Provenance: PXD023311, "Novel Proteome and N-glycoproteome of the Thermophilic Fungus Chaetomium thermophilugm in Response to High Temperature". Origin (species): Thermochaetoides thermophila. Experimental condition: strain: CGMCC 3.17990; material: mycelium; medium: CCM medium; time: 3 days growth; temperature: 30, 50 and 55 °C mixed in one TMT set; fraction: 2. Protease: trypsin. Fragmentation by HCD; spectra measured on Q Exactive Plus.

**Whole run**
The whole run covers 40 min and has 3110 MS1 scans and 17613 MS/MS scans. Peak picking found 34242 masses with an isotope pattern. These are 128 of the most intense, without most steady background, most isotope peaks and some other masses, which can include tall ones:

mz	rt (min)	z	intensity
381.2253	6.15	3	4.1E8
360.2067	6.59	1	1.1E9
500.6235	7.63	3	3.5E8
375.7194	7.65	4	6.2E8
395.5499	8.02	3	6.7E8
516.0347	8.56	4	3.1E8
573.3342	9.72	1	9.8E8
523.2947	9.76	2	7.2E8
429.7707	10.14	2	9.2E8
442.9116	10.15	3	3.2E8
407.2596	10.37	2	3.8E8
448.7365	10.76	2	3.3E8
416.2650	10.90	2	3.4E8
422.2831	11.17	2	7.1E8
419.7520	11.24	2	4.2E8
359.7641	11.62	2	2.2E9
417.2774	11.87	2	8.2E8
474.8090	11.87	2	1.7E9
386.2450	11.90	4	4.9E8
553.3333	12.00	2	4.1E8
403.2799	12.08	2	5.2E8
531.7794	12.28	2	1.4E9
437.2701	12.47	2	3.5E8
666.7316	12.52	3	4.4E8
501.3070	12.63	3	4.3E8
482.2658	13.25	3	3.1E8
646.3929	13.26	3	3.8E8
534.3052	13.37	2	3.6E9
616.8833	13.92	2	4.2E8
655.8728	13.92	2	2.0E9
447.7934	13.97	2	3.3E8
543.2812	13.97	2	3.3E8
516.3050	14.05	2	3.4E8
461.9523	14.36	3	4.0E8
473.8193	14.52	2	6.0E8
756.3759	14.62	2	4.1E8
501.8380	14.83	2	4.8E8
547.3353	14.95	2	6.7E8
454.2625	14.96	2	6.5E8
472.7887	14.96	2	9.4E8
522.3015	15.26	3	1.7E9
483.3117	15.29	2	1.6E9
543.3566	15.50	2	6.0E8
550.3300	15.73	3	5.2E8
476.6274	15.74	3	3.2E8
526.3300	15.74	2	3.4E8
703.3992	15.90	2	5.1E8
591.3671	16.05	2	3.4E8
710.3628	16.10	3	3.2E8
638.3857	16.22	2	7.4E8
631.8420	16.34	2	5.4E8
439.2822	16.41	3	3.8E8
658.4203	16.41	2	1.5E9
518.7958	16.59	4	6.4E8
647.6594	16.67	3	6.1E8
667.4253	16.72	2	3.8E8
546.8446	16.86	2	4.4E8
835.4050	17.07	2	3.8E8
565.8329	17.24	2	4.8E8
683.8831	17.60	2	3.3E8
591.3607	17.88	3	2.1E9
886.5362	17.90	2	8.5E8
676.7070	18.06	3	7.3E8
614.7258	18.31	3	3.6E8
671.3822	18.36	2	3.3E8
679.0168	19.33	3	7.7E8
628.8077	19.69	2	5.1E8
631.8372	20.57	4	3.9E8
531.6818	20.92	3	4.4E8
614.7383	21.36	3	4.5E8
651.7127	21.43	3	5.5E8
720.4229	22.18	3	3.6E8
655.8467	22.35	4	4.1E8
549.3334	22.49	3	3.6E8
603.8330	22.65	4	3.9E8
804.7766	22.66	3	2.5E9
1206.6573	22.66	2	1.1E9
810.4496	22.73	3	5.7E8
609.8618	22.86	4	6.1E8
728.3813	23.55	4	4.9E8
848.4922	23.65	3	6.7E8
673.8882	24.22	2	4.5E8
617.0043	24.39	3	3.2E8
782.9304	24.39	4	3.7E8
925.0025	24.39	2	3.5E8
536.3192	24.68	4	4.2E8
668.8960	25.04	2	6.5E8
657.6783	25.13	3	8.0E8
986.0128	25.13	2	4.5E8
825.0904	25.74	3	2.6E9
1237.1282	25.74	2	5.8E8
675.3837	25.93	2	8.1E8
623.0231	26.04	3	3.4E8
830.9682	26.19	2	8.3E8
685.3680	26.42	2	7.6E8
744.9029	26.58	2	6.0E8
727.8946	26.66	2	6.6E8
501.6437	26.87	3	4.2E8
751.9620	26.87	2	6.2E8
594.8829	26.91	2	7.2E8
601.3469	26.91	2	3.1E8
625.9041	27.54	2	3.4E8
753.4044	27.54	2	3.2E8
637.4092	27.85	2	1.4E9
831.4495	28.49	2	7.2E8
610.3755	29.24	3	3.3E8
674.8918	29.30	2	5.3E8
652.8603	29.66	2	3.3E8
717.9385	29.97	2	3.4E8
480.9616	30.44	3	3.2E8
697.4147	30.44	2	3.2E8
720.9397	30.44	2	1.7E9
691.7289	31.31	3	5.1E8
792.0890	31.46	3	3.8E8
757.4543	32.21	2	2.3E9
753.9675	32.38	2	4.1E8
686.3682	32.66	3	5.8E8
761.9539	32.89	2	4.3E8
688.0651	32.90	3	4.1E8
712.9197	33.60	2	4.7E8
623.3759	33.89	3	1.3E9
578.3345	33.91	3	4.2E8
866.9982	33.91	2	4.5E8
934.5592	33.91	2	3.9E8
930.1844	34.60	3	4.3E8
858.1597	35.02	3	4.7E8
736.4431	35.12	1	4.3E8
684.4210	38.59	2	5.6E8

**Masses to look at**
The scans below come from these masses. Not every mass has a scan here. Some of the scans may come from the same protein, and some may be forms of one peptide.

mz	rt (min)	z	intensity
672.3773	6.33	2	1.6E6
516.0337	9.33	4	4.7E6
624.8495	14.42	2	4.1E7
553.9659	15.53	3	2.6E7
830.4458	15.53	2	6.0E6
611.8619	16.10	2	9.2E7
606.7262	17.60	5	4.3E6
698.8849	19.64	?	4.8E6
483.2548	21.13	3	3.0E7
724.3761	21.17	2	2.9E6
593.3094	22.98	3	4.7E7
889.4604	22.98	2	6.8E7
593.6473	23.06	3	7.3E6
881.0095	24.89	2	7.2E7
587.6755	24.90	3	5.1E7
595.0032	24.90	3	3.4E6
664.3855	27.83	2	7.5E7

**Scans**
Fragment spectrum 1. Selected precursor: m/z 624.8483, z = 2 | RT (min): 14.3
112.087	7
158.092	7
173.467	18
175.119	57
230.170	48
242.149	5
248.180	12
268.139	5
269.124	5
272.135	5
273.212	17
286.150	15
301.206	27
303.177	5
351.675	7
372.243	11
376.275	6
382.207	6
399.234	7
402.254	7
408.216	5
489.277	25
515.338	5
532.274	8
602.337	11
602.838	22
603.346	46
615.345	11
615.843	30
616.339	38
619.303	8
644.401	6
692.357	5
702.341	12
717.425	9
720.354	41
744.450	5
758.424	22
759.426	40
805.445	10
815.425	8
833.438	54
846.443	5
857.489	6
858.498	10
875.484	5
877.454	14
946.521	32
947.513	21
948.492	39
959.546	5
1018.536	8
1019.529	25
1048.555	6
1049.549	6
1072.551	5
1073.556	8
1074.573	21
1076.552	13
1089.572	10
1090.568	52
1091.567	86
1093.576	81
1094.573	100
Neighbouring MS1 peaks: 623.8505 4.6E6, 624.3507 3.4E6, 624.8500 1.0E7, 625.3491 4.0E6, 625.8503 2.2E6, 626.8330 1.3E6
Peak identities:
ion	m/z
y(1)	175.12
y(2)	303.18
y(6)	717.43
y(7)	877.45
y(8)	948.49
b(1)	301.21
b(2)	372.24
b(3)	532.27
b(4)	619.30
b(5)	720.35
b(6)	833.44
b(7)	946.52
b(8)	1074.57
y(1)-NH3	158.09
y(2)-NH3	286.15
y(3)-NH3	399.23
b(5)-H2O	702.34
b(6)-H2O	815.43
a(1)	273.21
a(5)	692.36
a(6)	805.45
prec-H2O^2+	615.84
prec-NH3^2+	616.34
imm. R-NH3	112.09
cleaved tag	230.17
Plausible peptides:
1. [TMT6plex]-AAC[Carbamidomethyl]STLLQR (confident)
From: Translocation protein (Sec66)-like protein (CTHT_0009430, G0S0B5, Chaetomium thermophilum)

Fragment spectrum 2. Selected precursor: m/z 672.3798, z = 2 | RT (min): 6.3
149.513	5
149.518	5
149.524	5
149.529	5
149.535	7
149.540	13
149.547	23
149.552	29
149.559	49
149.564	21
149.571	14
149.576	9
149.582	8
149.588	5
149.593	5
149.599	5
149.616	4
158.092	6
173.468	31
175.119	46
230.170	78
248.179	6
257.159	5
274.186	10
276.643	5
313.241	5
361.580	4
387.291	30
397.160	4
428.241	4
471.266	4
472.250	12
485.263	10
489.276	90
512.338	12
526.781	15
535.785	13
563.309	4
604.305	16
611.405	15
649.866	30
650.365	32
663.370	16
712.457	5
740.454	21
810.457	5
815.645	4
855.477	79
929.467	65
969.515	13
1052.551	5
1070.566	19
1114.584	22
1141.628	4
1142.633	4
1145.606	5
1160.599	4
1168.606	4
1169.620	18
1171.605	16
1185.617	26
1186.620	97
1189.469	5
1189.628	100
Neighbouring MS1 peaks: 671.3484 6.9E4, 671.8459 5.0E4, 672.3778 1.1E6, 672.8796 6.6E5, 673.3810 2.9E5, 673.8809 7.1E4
Peak identities: none
Plausible peptides: not identified

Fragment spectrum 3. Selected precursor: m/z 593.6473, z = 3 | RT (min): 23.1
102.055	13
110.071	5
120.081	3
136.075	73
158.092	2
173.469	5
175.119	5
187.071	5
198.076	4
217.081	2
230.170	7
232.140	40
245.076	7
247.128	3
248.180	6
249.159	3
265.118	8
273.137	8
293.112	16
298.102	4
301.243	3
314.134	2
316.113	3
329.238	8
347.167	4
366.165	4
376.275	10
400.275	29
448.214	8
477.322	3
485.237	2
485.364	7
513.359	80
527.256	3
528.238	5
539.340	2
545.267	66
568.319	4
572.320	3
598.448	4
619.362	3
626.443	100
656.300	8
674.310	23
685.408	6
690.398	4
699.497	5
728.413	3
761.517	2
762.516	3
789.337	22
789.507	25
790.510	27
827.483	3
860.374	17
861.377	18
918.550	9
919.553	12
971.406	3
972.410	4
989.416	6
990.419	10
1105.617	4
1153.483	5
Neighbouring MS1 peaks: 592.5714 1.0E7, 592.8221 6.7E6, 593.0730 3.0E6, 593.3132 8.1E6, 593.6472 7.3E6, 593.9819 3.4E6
Peak identities:
ion	m/z
y(1)	175.12
y(2)	232.14
y(3)	347.17
y(4)	448.21
y(5)	545.27
y(5)^2+	273.14
y(6)	674.31
y(7)	789.34
y(8)	860.37
y(9)	989.42
b(1)	329.24
b(2)	400.28
b(3)	513.36
b(4)	626.44
b(5)	789.51
b(6)	918.55
y(1)-NH3	158.09
y(5)-H2O	527.26
y(5)-NH3	528.24
y(6)-H2O	656.30
y(9)-H2O	971.41
a(1)	301.24
a(3)	485.36
a(4)	598.45
int(AD)	187.07
int(TD)	217.08
int(DE)	245.08
int(YE-CO)	265.12
int(YE)	293.11
int(EAD-H2O)	298.10
int(PTD)	314.13
int(EAD)	316.11
imm. E	102.06
imm. Y	136.08
cleaved tag	230.17
b(5) 13C	790.51
y(8) 13C	861.38
b(6) 13C	919.55
y(9)-H2O 13C	972.41
y(9) 13C	990.42
Plausible peptides:
1. [TMT6plex]-VAIIYEADEPTDGR isolated at M+1 (probable)
From: Acetyl-coenzyme A synthetase (CTHT_0004420, G0RZW2, Chaetomium thermophilum)

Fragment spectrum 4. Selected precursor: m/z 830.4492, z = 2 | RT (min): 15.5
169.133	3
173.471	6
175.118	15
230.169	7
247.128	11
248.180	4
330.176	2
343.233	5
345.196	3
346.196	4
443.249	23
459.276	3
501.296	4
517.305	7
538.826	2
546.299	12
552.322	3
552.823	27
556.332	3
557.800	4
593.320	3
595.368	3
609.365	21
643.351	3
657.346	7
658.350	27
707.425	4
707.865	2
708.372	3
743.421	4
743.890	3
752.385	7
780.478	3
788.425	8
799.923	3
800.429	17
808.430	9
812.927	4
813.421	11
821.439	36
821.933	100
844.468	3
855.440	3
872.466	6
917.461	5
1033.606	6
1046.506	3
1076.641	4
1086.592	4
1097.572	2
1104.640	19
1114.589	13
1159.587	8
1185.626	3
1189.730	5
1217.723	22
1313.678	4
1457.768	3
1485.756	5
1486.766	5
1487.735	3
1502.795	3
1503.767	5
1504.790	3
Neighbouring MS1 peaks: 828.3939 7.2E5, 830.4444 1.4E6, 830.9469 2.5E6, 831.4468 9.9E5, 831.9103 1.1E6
Peak identities:
ion	m/z
y(1)	175.12
y(5)	546.30
y(7)	788.43
y(8)	917.46
y(9)	1046.51
y(10)	1159.59
y(11)^2+	658.35
b(1)	345.20
b(2)	501.30
b(4)	743.42
b(5)	872.47
b(7)	1114.59
b(7)^2+	557.80
b(8)	1185.63
b(8)^2+	593.32
b(9)	1313.68
b(9)^2+	657.35
b(10)^2+	707.87
b(11)	1485.76
y(3)-NH3	330.18
b(5)-NH3	855.44
b(7)-NH3	1097.57
a(5)	844.47
a(7)	1086.59
a(11)	1457.77
prec-H2O^2+	821.44
prec-NH3^2+	821.93
cleaved tag	230.17
b(10)^2+ 13C	708.37
b(11) 13C	1486.77
Plausible peptides:
1. [TMT6plex]-DRLEEIEAQTAR (confident)
From: Translocation protein (Sec66)-like protein (CTHT_0009430, G0S0B5, Chaetomium thermophilum)

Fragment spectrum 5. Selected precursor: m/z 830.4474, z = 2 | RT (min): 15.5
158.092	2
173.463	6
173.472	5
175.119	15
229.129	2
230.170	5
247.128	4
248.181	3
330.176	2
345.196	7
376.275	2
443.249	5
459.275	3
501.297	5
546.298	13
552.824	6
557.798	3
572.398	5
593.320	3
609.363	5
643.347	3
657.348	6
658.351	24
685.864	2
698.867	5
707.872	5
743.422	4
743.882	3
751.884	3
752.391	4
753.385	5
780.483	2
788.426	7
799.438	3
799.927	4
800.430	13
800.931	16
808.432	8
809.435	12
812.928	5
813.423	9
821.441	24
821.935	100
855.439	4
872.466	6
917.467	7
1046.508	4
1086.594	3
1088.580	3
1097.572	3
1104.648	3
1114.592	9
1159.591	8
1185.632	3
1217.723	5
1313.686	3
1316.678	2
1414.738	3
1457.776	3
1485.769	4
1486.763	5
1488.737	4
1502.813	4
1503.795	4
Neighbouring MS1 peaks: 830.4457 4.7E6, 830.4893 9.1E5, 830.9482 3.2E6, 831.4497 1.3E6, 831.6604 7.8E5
The same precursor as scan 4 and at about the same time. Shared peaks include that scan's b(11), y(1), y(5), y(7), y(8), y(9), y(10) and y(11)^2+.
Peak identities:
ion	m/z
y(1)	175.12
y(5)	546.30
y(7)	788.43
y(8)	917.47
y(9)	1046.51
y(10)	1159.59
y(11)^2+	658.35
b(1)	345.20
b(2)	501.30
b(4)	743.42
b(5)	872.47
b(7)	1114.59
b(7)^2+	557.80
b(8)	1185.63
b(8)^2+	593.32
b(9)	1313.69
b(9)^2+	657.35
b(10)	1414.74
b(10)^2+	707.87
b(11)	1485.77
y(1)-NH3	158.09
y(2)-NH3	229.13
y(3)-NH3	330.18
b(5)-NH3	855.44
b(7)-NH3	1097.57
b(10)-H2O^2+	698.87
a(7)	1086.59
a(11)	1457.78
prec-H2O^2+	821.44
prec-NH3^2+	821.94
cleaved tag	230.17
b(11) 13C	1486.76
Plausible peptides:
1. [TMT6plex]-DRLEEIEAQTAR (confident)
From: Translocation protein (Sec66)-like protein (CTHT_0009430, G0S0B5, Chaetomium thermophilum)

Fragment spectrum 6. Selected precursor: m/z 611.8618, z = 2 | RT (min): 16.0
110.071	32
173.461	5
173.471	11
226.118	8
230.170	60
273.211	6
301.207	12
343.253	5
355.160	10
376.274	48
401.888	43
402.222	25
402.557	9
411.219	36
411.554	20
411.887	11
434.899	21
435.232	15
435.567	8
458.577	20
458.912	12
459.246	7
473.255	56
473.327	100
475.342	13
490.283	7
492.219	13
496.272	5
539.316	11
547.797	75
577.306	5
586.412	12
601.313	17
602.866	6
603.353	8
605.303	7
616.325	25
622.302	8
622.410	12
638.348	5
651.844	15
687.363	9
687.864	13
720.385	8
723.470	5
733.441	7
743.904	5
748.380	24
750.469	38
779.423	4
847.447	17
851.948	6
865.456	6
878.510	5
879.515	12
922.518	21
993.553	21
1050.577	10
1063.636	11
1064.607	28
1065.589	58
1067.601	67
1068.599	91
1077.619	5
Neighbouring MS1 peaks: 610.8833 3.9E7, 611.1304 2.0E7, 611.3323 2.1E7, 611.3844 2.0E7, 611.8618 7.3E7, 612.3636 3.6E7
Peak identities:
ion	m/z
y(1)	376.27
y(2)	475.34
y(3)	622.41
y(4)	750.47
y(6)	922.52
b(1)	301.21
b(3)	473.26
b(4)	601.31
b(5)	748.38
b(6)	847.45
y(4)-NH3	733.44
a(1)	273.21
a(5)	720.39
prec-NH3^2+	603.35
cleaved tag	230.17
Plausible peptides:
1. [TMT6plex]-AGDQFVK[TMT6plex] (confident)
From: Acetyl-coenzyme A synthetase (CTHT_0004420, G0RZW2, Chaetomium thermophilum)

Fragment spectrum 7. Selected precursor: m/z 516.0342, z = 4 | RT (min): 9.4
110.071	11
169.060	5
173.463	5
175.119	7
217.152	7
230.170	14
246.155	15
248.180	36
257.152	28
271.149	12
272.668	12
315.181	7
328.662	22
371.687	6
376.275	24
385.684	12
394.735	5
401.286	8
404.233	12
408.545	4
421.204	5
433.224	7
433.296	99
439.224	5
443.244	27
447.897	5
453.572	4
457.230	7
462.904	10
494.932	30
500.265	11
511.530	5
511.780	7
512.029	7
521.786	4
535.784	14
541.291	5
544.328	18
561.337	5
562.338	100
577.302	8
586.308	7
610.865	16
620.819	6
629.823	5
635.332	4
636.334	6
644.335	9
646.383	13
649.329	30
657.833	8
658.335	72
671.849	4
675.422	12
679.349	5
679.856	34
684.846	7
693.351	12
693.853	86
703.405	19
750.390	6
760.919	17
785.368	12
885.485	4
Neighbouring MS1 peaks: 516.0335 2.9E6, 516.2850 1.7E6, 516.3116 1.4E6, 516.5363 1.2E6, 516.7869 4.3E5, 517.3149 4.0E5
Peak identities: none
Plausible peptides: not identified

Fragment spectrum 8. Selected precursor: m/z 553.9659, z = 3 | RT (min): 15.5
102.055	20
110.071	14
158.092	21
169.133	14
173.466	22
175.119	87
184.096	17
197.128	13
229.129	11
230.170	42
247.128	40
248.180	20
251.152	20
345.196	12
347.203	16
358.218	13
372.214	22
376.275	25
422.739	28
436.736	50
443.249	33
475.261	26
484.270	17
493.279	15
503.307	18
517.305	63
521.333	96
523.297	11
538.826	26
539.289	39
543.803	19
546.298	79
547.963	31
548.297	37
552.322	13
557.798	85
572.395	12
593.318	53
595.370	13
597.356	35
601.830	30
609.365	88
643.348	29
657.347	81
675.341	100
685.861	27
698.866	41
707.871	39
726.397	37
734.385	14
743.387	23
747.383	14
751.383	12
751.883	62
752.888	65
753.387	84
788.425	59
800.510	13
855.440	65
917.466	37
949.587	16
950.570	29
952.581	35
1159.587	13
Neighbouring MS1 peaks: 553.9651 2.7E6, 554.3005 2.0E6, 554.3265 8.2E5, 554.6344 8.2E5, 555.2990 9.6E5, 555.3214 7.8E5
The same neutral mass as scan 5, at another charge and at about the same time. Shared peaks include scan 5's b(8)^2+, b(9)^2+, b(10)^2+, y(1), y(5), y(7), y(8) and y(10).
Peak identities:
ion	m/z
y(1)	175.12
y(3)	347.20
y(4)	475.26
y(5)	546.30
y(6)	675.34
y(7)	788.43
y(8)	917.47
y(10)	1159.59
b(1)	345.20
b(2)^2+	251.15
b(4)^2+	372.21
b(5)^2+	436.74
b(6)^2+	493.28
b(7)^2+	557.80
b(8)^2+	593.32
b(9)^2+	657.35
b(10)^2+	707.87
b(11)^2+	743.39
y(1)-NH3	158.09
y(2)-NH3	229.13
b(2)-NH3	484.27
b(3)-NH3	597.36
b(4)-NH3	726.40
b(5)-NH3	855.44
b(10)-H2O^2+	698.87
b(11)-H2O^2+	734.39
prec-H2O^3+	547.96
imm. E	102.06
cleaved tag	230.17
prec-H2O^3+ 13C	548.30
Plausible peptides:
1. [TMT6plex]-DRLEEIEAQTAR (confident)
From: Translocation protein (Sec66)-like protein (CTHT_0009430, G0S0B5, Chaetomium thermophilum)

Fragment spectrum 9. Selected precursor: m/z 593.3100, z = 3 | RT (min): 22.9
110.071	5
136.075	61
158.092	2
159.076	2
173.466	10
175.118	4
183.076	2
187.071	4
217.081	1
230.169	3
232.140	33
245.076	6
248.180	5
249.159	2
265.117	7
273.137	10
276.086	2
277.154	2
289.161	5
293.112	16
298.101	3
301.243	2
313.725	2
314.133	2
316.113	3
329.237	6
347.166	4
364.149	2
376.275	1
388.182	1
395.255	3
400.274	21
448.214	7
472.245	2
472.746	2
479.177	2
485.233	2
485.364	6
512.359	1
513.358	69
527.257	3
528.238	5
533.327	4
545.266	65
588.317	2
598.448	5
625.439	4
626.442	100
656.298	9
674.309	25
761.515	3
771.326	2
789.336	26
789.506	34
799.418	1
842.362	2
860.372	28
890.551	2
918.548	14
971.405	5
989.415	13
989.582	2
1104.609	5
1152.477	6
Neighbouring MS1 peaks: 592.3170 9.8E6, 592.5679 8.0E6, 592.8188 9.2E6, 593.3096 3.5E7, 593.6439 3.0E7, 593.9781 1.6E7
Peak identities:
ion	m/z
y(1)	175.12
y(2)	232.14
y(3)	347.17
y(4)	448.21
y(5)	545.27
y(5)^2+	273.14
y(6)	674.31
y(7)	789.34
y(8)	860.37
y(9)	989.42
y(10)	1152.48
b(1)	329.24
b(2)	400.27
b(3)	513.36
b(4)	626.44
b(5)	789.51
b(6)	918.55
b(7)	989.58
b(8)	1104.61
y(1)-NH3	158.09
y(5)-H2O	527.26
y(5)-NH3	528.24
y(6)-H2O	656.30
y(7)-H2O	771.33
y(8)-H2O	842.36
y(9)-H2O	971.41
a(1)	301.24
a(3)	485.36
a(4)	598.45
a(5)	761.52
a(6)	890.55
int(AD-CO)	159.08
int(AD)	187.07
int(TD)	217.08
int(DE)	245.08
int(IY-CO)	249.16
int(YE-CO)	265.12
int(IY)	277.15
int(YE)	293.11
int(EAD-H2O)	298.10
int(PTD)	314.13
int(EAD)	316.11
int(YEA)	364.15
int(YEAD)	479.18
imm. Y	136.08
cleaved tag	230.17
Plausible peptides:
1. [TMT6plex]-VAIIYEADEPTDGR (confident)
From: Acetyl-coenzyme A synthetase (CTHT_0004420, G0RZW2, Chaetomium thermophilum)

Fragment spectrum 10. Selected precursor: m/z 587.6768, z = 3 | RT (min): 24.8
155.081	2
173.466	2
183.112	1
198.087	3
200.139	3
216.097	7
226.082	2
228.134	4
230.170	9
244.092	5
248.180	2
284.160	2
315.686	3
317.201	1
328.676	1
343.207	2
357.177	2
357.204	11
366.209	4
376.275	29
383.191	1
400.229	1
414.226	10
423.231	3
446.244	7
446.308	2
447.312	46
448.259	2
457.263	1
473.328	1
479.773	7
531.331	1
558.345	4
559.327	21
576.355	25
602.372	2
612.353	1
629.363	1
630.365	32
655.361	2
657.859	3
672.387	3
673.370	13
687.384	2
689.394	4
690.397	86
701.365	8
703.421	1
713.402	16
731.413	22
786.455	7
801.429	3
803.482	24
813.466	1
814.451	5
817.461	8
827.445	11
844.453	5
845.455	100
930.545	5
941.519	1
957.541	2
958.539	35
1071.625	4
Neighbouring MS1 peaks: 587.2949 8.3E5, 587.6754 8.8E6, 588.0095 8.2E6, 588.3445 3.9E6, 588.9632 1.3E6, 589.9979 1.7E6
Peak identities:
ion	m/z
y(1)	376.28
y(2)	447.31
y(3)	576.36
y(4)	690.40
y(5)	803.48
b(1)	317.20
b(2)	446.24
b(3)	559.33
b(4)	630.37
b(5)	731.41
b(6)	845.46
b(7)	958.54
b(8)	1071.63
y(3)-H2O	558.35
y(4)-H2O	672.39
y(4)-NH3	673.37
y(5)-NH3	786.46
b(4)-H2O	612.35
b(5)-H2O	713.40
b(6)-H2O	827.45
b(7)-NH3	941.52
a(3)	531.33
a(4)	602.37
a(5)	703.42
a(6)	817.46
a(7)	930.55
int(TN-H2O)	198.09
int(NI-CO)	200.14
int(TN)	216.10
int(NE-H2O)	226.08
int(NI)	228.13
int(NE)	244.09
int(INE)	357.18
cleaved tag	230.17
Plausible peptides:
1. [TMT6plex]-SELATNIINEAK[TMT6plex] (confident)
From: phosphoserine transaminase (CTHT_0028130, G0S7H2, Chaetomium thermophilum)

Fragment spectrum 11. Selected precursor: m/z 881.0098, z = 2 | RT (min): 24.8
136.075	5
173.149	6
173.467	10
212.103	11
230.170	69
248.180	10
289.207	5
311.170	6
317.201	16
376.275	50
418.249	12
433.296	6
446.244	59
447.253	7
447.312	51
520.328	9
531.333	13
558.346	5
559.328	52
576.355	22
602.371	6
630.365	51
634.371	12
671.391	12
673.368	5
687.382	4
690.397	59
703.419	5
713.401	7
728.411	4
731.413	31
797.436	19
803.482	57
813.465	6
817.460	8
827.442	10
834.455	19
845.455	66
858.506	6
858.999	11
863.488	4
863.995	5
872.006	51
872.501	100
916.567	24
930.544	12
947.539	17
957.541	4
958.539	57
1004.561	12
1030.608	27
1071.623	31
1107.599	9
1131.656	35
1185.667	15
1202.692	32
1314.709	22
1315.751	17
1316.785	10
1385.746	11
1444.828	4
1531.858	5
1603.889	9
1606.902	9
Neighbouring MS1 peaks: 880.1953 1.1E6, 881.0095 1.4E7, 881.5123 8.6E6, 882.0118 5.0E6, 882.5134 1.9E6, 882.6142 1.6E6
The same neutral mass as scan 10, at another charge and at about the same time. Shared peaks include that scan's b(6), b(7), b(8), y(1), y(2), y(3), y(4) and y(5).
Peak identities:
ion	m/z
y(1)	376.28
y(2)	447.31
y(3)	576.36
y(4)	690.40
y(5)	803.48
y(6)	916.57
y(7)	1030.61
y(8)	1131.66
y(9)	1202.69
y(11)	1444.83
b(1)	317.20
b(2)	446.24
b(3)	559.33
b(4)	630.37
b(5)	731.41
b(6)	845.46
b(7)	958.54
b(8)	1071.62
b(9)	1185.67
b(10)	1314.71
b(11)	1385.75
y(3)-H2O	558.35
y(4)-NH3	673.37
b(5)-H2O	713.40
b(6)-H2O	827.44
a(1)	289.21
a(2)	418.25
a(3)	531.33
a(4)	602.37
a(5)	703.42
a(6)	817.46
a(7)	930.54
prec-H2O^2+	872.01
prec-NH3^2+	872.50
cleaved tag	230.17
Plausible peptides:
1. [TMT6plex]-SELATNIINEAK[TMT6plex] (confident)
From: phosphoserine transaminase (CTHT_0028130, G0S7H2, Chaetomium thermophilum)

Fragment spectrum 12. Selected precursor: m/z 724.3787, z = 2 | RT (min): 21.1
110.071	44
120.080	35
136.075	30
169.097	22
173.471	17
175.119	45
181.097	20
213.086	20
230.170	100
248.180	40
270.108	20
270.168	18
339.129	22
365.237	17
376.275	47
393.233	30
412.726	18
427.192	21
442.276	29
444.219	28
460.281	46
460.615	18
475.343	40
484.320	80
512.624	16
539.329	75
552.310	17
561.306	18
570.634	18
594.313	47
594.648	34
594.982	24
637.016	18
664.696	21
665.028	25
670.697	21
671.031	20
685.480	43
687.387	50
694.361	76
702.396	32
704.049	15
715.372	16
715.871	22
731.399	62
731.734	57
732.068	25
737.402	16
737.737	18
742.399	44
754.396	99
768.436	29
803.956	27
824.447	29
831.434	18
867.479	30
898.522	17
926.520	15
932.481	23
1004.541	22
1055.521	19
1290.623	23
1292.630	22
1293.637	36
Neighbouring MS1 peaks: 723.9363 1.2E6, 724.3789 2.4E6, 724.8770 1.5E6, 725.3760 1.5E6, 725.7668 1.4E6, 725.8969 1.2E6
Peak identities:
ion	m/z
y(1)	175.12
y(4)	444.22
y(6)	694.36
y(9)	1055.52
b(1)	393.23
b(4)	754.40
b(5)	867.48
b(6)	1004.54
y(4)-NH3	427.19
a(1)	365.24
prec-H2O^2+	715.37
prec-NH3^2+	715.87
int(PGD)	270.11
imm. H	110.07
imm. F	120.08
imm. Y	136.08
cleaved tag	230.17
Plausible peptides:
1. [TMT6plex]-YVFDIHPGDR (confident)
From: Acetyl-coenzyme A synthetase (CTHT_0004420, G0RZW2, Chaetomium thermophilum)

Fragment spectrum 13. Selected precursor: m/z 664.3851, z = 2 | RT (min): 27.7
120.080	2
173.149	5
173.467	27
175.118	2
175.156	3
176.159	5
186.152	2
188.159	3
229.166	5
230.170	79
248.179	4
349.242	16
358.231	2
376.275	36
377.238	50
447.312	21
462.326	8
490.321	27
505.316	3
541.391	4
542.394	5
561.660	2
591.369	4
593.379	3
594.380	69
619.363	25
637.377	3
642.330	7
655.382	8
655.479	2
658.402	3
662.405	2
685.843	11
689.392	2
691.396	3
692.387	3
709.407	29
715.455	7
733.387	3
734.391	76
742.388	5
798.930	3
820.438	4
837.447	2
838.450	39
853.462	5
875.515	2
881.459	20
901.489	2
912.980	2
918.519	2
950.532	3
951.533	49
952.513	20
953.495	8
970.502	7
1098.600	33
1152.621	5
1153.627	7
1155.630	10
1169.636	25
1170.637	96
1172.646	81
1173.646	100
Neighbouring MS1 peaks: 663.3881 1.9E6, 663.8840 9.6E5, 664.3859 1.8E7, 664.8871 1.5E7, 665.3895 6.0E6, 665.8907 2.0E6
Peak identities:
ion	m/z
y(1)	376.28
y(2)	447.31
y(3)	594.38
y(4)	709.41
y(5)	838.45
y(6)	951.53
b(1)	377.24
b(2)	490.32
b(3)	619.36
b(4)	734.39
b(5)	881.46
y(4)-H2O	691.40
y(4)-NH3	692.39
y(5)-H2O	820.44
a(1)	349.24
a(2)	462.33
a(3)	591.37
a(5)	853.46
prec-H2O^2+	655.38
imm. F	120.08
cleaved tag	230.17
Plausible peptides:
1. [TMT6plex]-FIEDFAK[TMT6plex] (confident)
From: phosphoserine transaminase (CTHT_0028130, G0S7H2, Chaetomium thermophilum)

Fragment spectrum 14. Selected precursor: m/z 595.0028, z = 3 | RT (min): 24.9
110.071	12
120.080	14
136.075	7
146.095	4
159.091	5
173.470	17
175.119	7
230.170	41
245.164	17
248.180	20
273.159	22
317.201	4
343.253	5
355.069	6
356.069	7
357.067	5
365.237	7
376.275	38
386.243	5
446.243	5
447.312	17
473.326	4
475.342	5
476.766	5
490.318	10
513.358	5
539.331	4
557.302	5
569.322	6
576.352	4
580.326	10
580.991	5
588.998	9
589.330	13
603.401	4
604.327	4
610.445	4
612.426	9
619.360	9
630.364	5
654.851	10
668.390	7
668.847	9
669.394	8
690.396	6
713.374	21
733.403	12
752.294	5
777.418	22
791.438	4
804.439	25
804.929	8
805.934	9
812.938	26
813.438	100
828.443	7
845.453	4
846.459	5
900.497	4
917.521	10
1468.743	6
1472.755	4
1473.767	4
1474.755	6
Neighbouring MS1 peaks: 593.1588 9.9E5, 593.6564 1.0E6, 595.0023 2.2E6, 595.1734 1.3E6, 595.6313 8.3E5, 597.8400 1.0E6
Peak identities: none
Plausible peptides: unknown

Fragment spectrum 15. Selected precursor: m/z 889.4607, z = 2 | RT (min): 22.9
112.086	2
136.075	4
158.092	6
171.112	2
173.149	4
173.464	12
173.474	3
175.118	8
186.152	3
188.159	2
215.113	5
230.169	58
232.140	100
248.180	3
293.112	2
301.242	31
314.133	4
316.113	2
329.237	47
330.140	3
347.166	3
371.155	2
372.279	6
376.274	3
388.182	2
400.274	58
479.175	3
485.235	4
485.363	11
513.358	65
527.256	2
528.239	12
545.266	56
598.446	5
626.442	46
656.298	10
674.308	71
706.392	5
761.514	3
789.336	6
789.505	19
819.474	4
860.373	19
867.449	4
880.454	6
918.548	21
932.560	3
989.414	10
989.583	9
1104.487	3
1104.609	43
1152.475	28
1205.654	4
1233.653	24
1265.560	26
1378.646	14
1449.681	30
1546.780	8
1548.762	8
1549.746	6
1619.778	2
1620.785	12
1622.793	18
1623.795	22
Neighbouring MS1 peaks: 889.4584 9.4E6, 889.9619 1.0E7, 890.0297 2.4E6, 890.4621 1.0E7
The same neutral mass as scan 9, at another charge and at about the same time. The peaks in common include that scan's y(2), y(3), y(5), y(6), y(7), y(8), y(9) and y(10).
Peak identities:
ion	m/z
y(1)	175.12
y(2)	232.14
y(3)	347.17
y(5)	545.27
y(6)	674.31
y(7)	789.34
y(8)	860.37
y(9)	989.41
y(10)	1152.48
y(11)	1265.56
y(12)	1378.65
y(13)	1449.68
b(1)	329.24
b(2)	400.27
b(3)	513.36
b(4)	626.44
b(5)	789.51
b(6)	918.55
b(7)	989.58
b(8)	1104.61
b(9)	1233.65
b(12)	1546.78
y(1)-NH3	158.09
y(2)-NH3	215.11
y(3)-NH3	330.14
y(5)-H2O	527.26
y(5)-NH3	528.24
y(6)-H2O	656.30
a(1)	301.24
a(2)	372.28
a(3)	485.36
a(4)	598.45
a(5)	761.51
a(9)	1205.65
prec-H2O^2+	880.45
int(YE)	293.11
int(PTD)	314.13
int(EAD)	316.11
int(PTDG)	371.16
int(YEAD)	479.18
imm. R-NH3	112.09
imm. Y	136.08
cleaved tag	230.17
Plausible peptides:
1. [TMT6plex]-VAIIYEADEPTDGR (confident)
From: Acetyl-coenzyme A synthetase (CTHT_0004420, G0RZW2, Chaetomium thermophilum)

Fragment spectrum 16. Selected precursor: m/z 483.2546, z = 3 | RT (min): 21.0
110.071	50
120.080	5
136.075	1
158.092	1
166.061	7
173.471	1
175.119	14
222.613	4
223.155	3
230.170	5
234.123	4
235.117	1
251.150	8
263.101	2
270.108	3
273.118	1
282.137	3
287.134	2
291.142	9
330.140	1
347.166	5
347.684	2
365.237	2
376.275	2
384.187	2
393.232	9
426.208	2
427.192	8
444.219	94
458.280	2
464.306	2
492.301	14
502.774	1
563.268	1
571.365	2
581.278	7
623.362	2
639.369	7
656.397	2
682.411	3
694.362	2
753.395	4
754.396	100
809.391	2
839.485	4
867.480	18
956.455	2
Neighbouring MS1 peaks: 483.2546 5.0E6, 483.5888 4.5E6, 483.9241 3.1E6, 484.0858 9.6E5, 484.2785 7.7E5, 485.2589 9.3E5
The same neutral mass as scan 12, in a different charge state and at about the same time. The peaks in common include scan 12's b(1), b(4), b(5), y(1), y(4) and y(6).
Peak identities:
ion	m/z
y(1)	175.12
y(3)	347.17
y(4)	444.22
y(4)^2+	222.61
y(5)	581.28
y(5)^2+	291.14
y(6)	694.36
y(6)^2+	347.68
y(7)	809.39
y(8)	956.46
b(1)	393.23
b(2)	492.30
b(3)	639.37
b(4)	754.40
b(5)	867.48
b(6)^2+	502.77
y(1)-NH3	158.09
y(2)-NH3	273.12
y(3)-NH3	330.14
y(4)-H2O	426.21
y(4)-NH3	427.19
y(5)-H2O	563.27
y(5)-H2O^2+	282.14
a(1)	365.24
a(2)	464.31
a(5)	839.49
int(IH-CO)	223.16
int(HP)	235.12
int(IH)	251.15
int(FD)	263.10
int(PGD)	270.11
imm. H	110.07
imm. F	120.08
imm. Y	136.08
cleaved tag	230.17
Plausible peptides:
1. [TMT6plex]-YVFDIHPGDR (confident)
From: Acetyl-coenzyme A synthetase (CTHT_0004420, G0RZW2, Chaetomium thermophilum)

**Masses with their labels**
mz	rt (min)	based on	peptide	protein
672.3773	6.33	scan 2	unknown	-
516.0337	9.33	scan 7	unknown	-
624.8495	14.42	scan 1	[TMT6plex]-AAC[Carbamidomethyl]STLLQR	Translocation protein (Sec66)-like protein (G0S0B5)
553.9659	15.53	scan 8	[TMT6plex]-DRLEEIEAQTAR	Translocation protein (Sec66)-like protein (G0S0B5)
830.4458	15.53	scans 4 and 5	[TMT6plex]-DRLEEIEAQTAR	Translocation protein (Sec66)-like protein (G0S0B5)
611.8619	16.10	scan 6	[TMT6plex]-AGDQFVK[TMT6plex]	Acetyl-coenzyme A synthetase (G0RZW2)
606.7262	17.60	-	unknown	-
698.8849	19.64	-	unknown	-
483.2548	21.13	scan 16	[TMT6plex]-YVFDIHPGDR	Acetyl-coenzyme A synthetase (G0RZW2)
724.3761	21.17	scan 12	[TMT6plex]-YVFDIHPGDR	Acetyl-coenzyme A synthetase (G0RZW2)
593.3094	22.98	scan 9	[TMT6plex]-VAIIYEADEPTDGR	Acetyl-coenzyme A synthetase (G0RZW2)
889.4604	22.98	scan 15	[TMT6plex]-VAIIYEADEPTDGR	Acetyl-coenzyme A synthetase (G0RZW2)
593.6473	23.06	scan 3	[TMT6plex]-VAIIYEADEPTDGR isolated at M+1	Acetyl-coenzyme A synthetase (G0RZW2)
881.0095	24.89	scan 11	[TMT6plex]-SELATNIINEAK[TMT6plex]	phosphoserine transaminase (G0S7H2)
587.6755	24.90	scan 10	[TMT6plex]-SELATNIINEAK[TMT6plex]	phosphoserine transaminase (G0S7H2)
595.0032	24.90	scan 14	unknown	-
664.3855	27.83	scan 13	[TMT6plex]-FIEDFAK[TMT6plex]	phosphoserine transaminase (G0S7H2)

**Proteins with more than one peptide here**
- Scans 1, 4, 5 and 8: 2 peptides of Translocation protein (Sec66)-like protein (CTHT_0009430, G0S0B5, Chaetomium thermophilum). These scans cover residues 100-108 and 163-174 of its 253 residues.
- Scans 3, 6, 9, 12, 15 and 16: 3 peptides of Acetyl-coenzyme A synthetase (CTHT_0004420, G0RZW2, Chaetomium thermophilum). These scans cover residues 476-489, 672-681 and 748-754 of its 1034 residues.
- Scans 10, 11 and 13: 2 peptides of phosphoserine transaminase (CTHT_0028130, G0S7H2, Chaetomium thermophilum). These scans cover residues 46-57 and 420-426 of its 427 residues.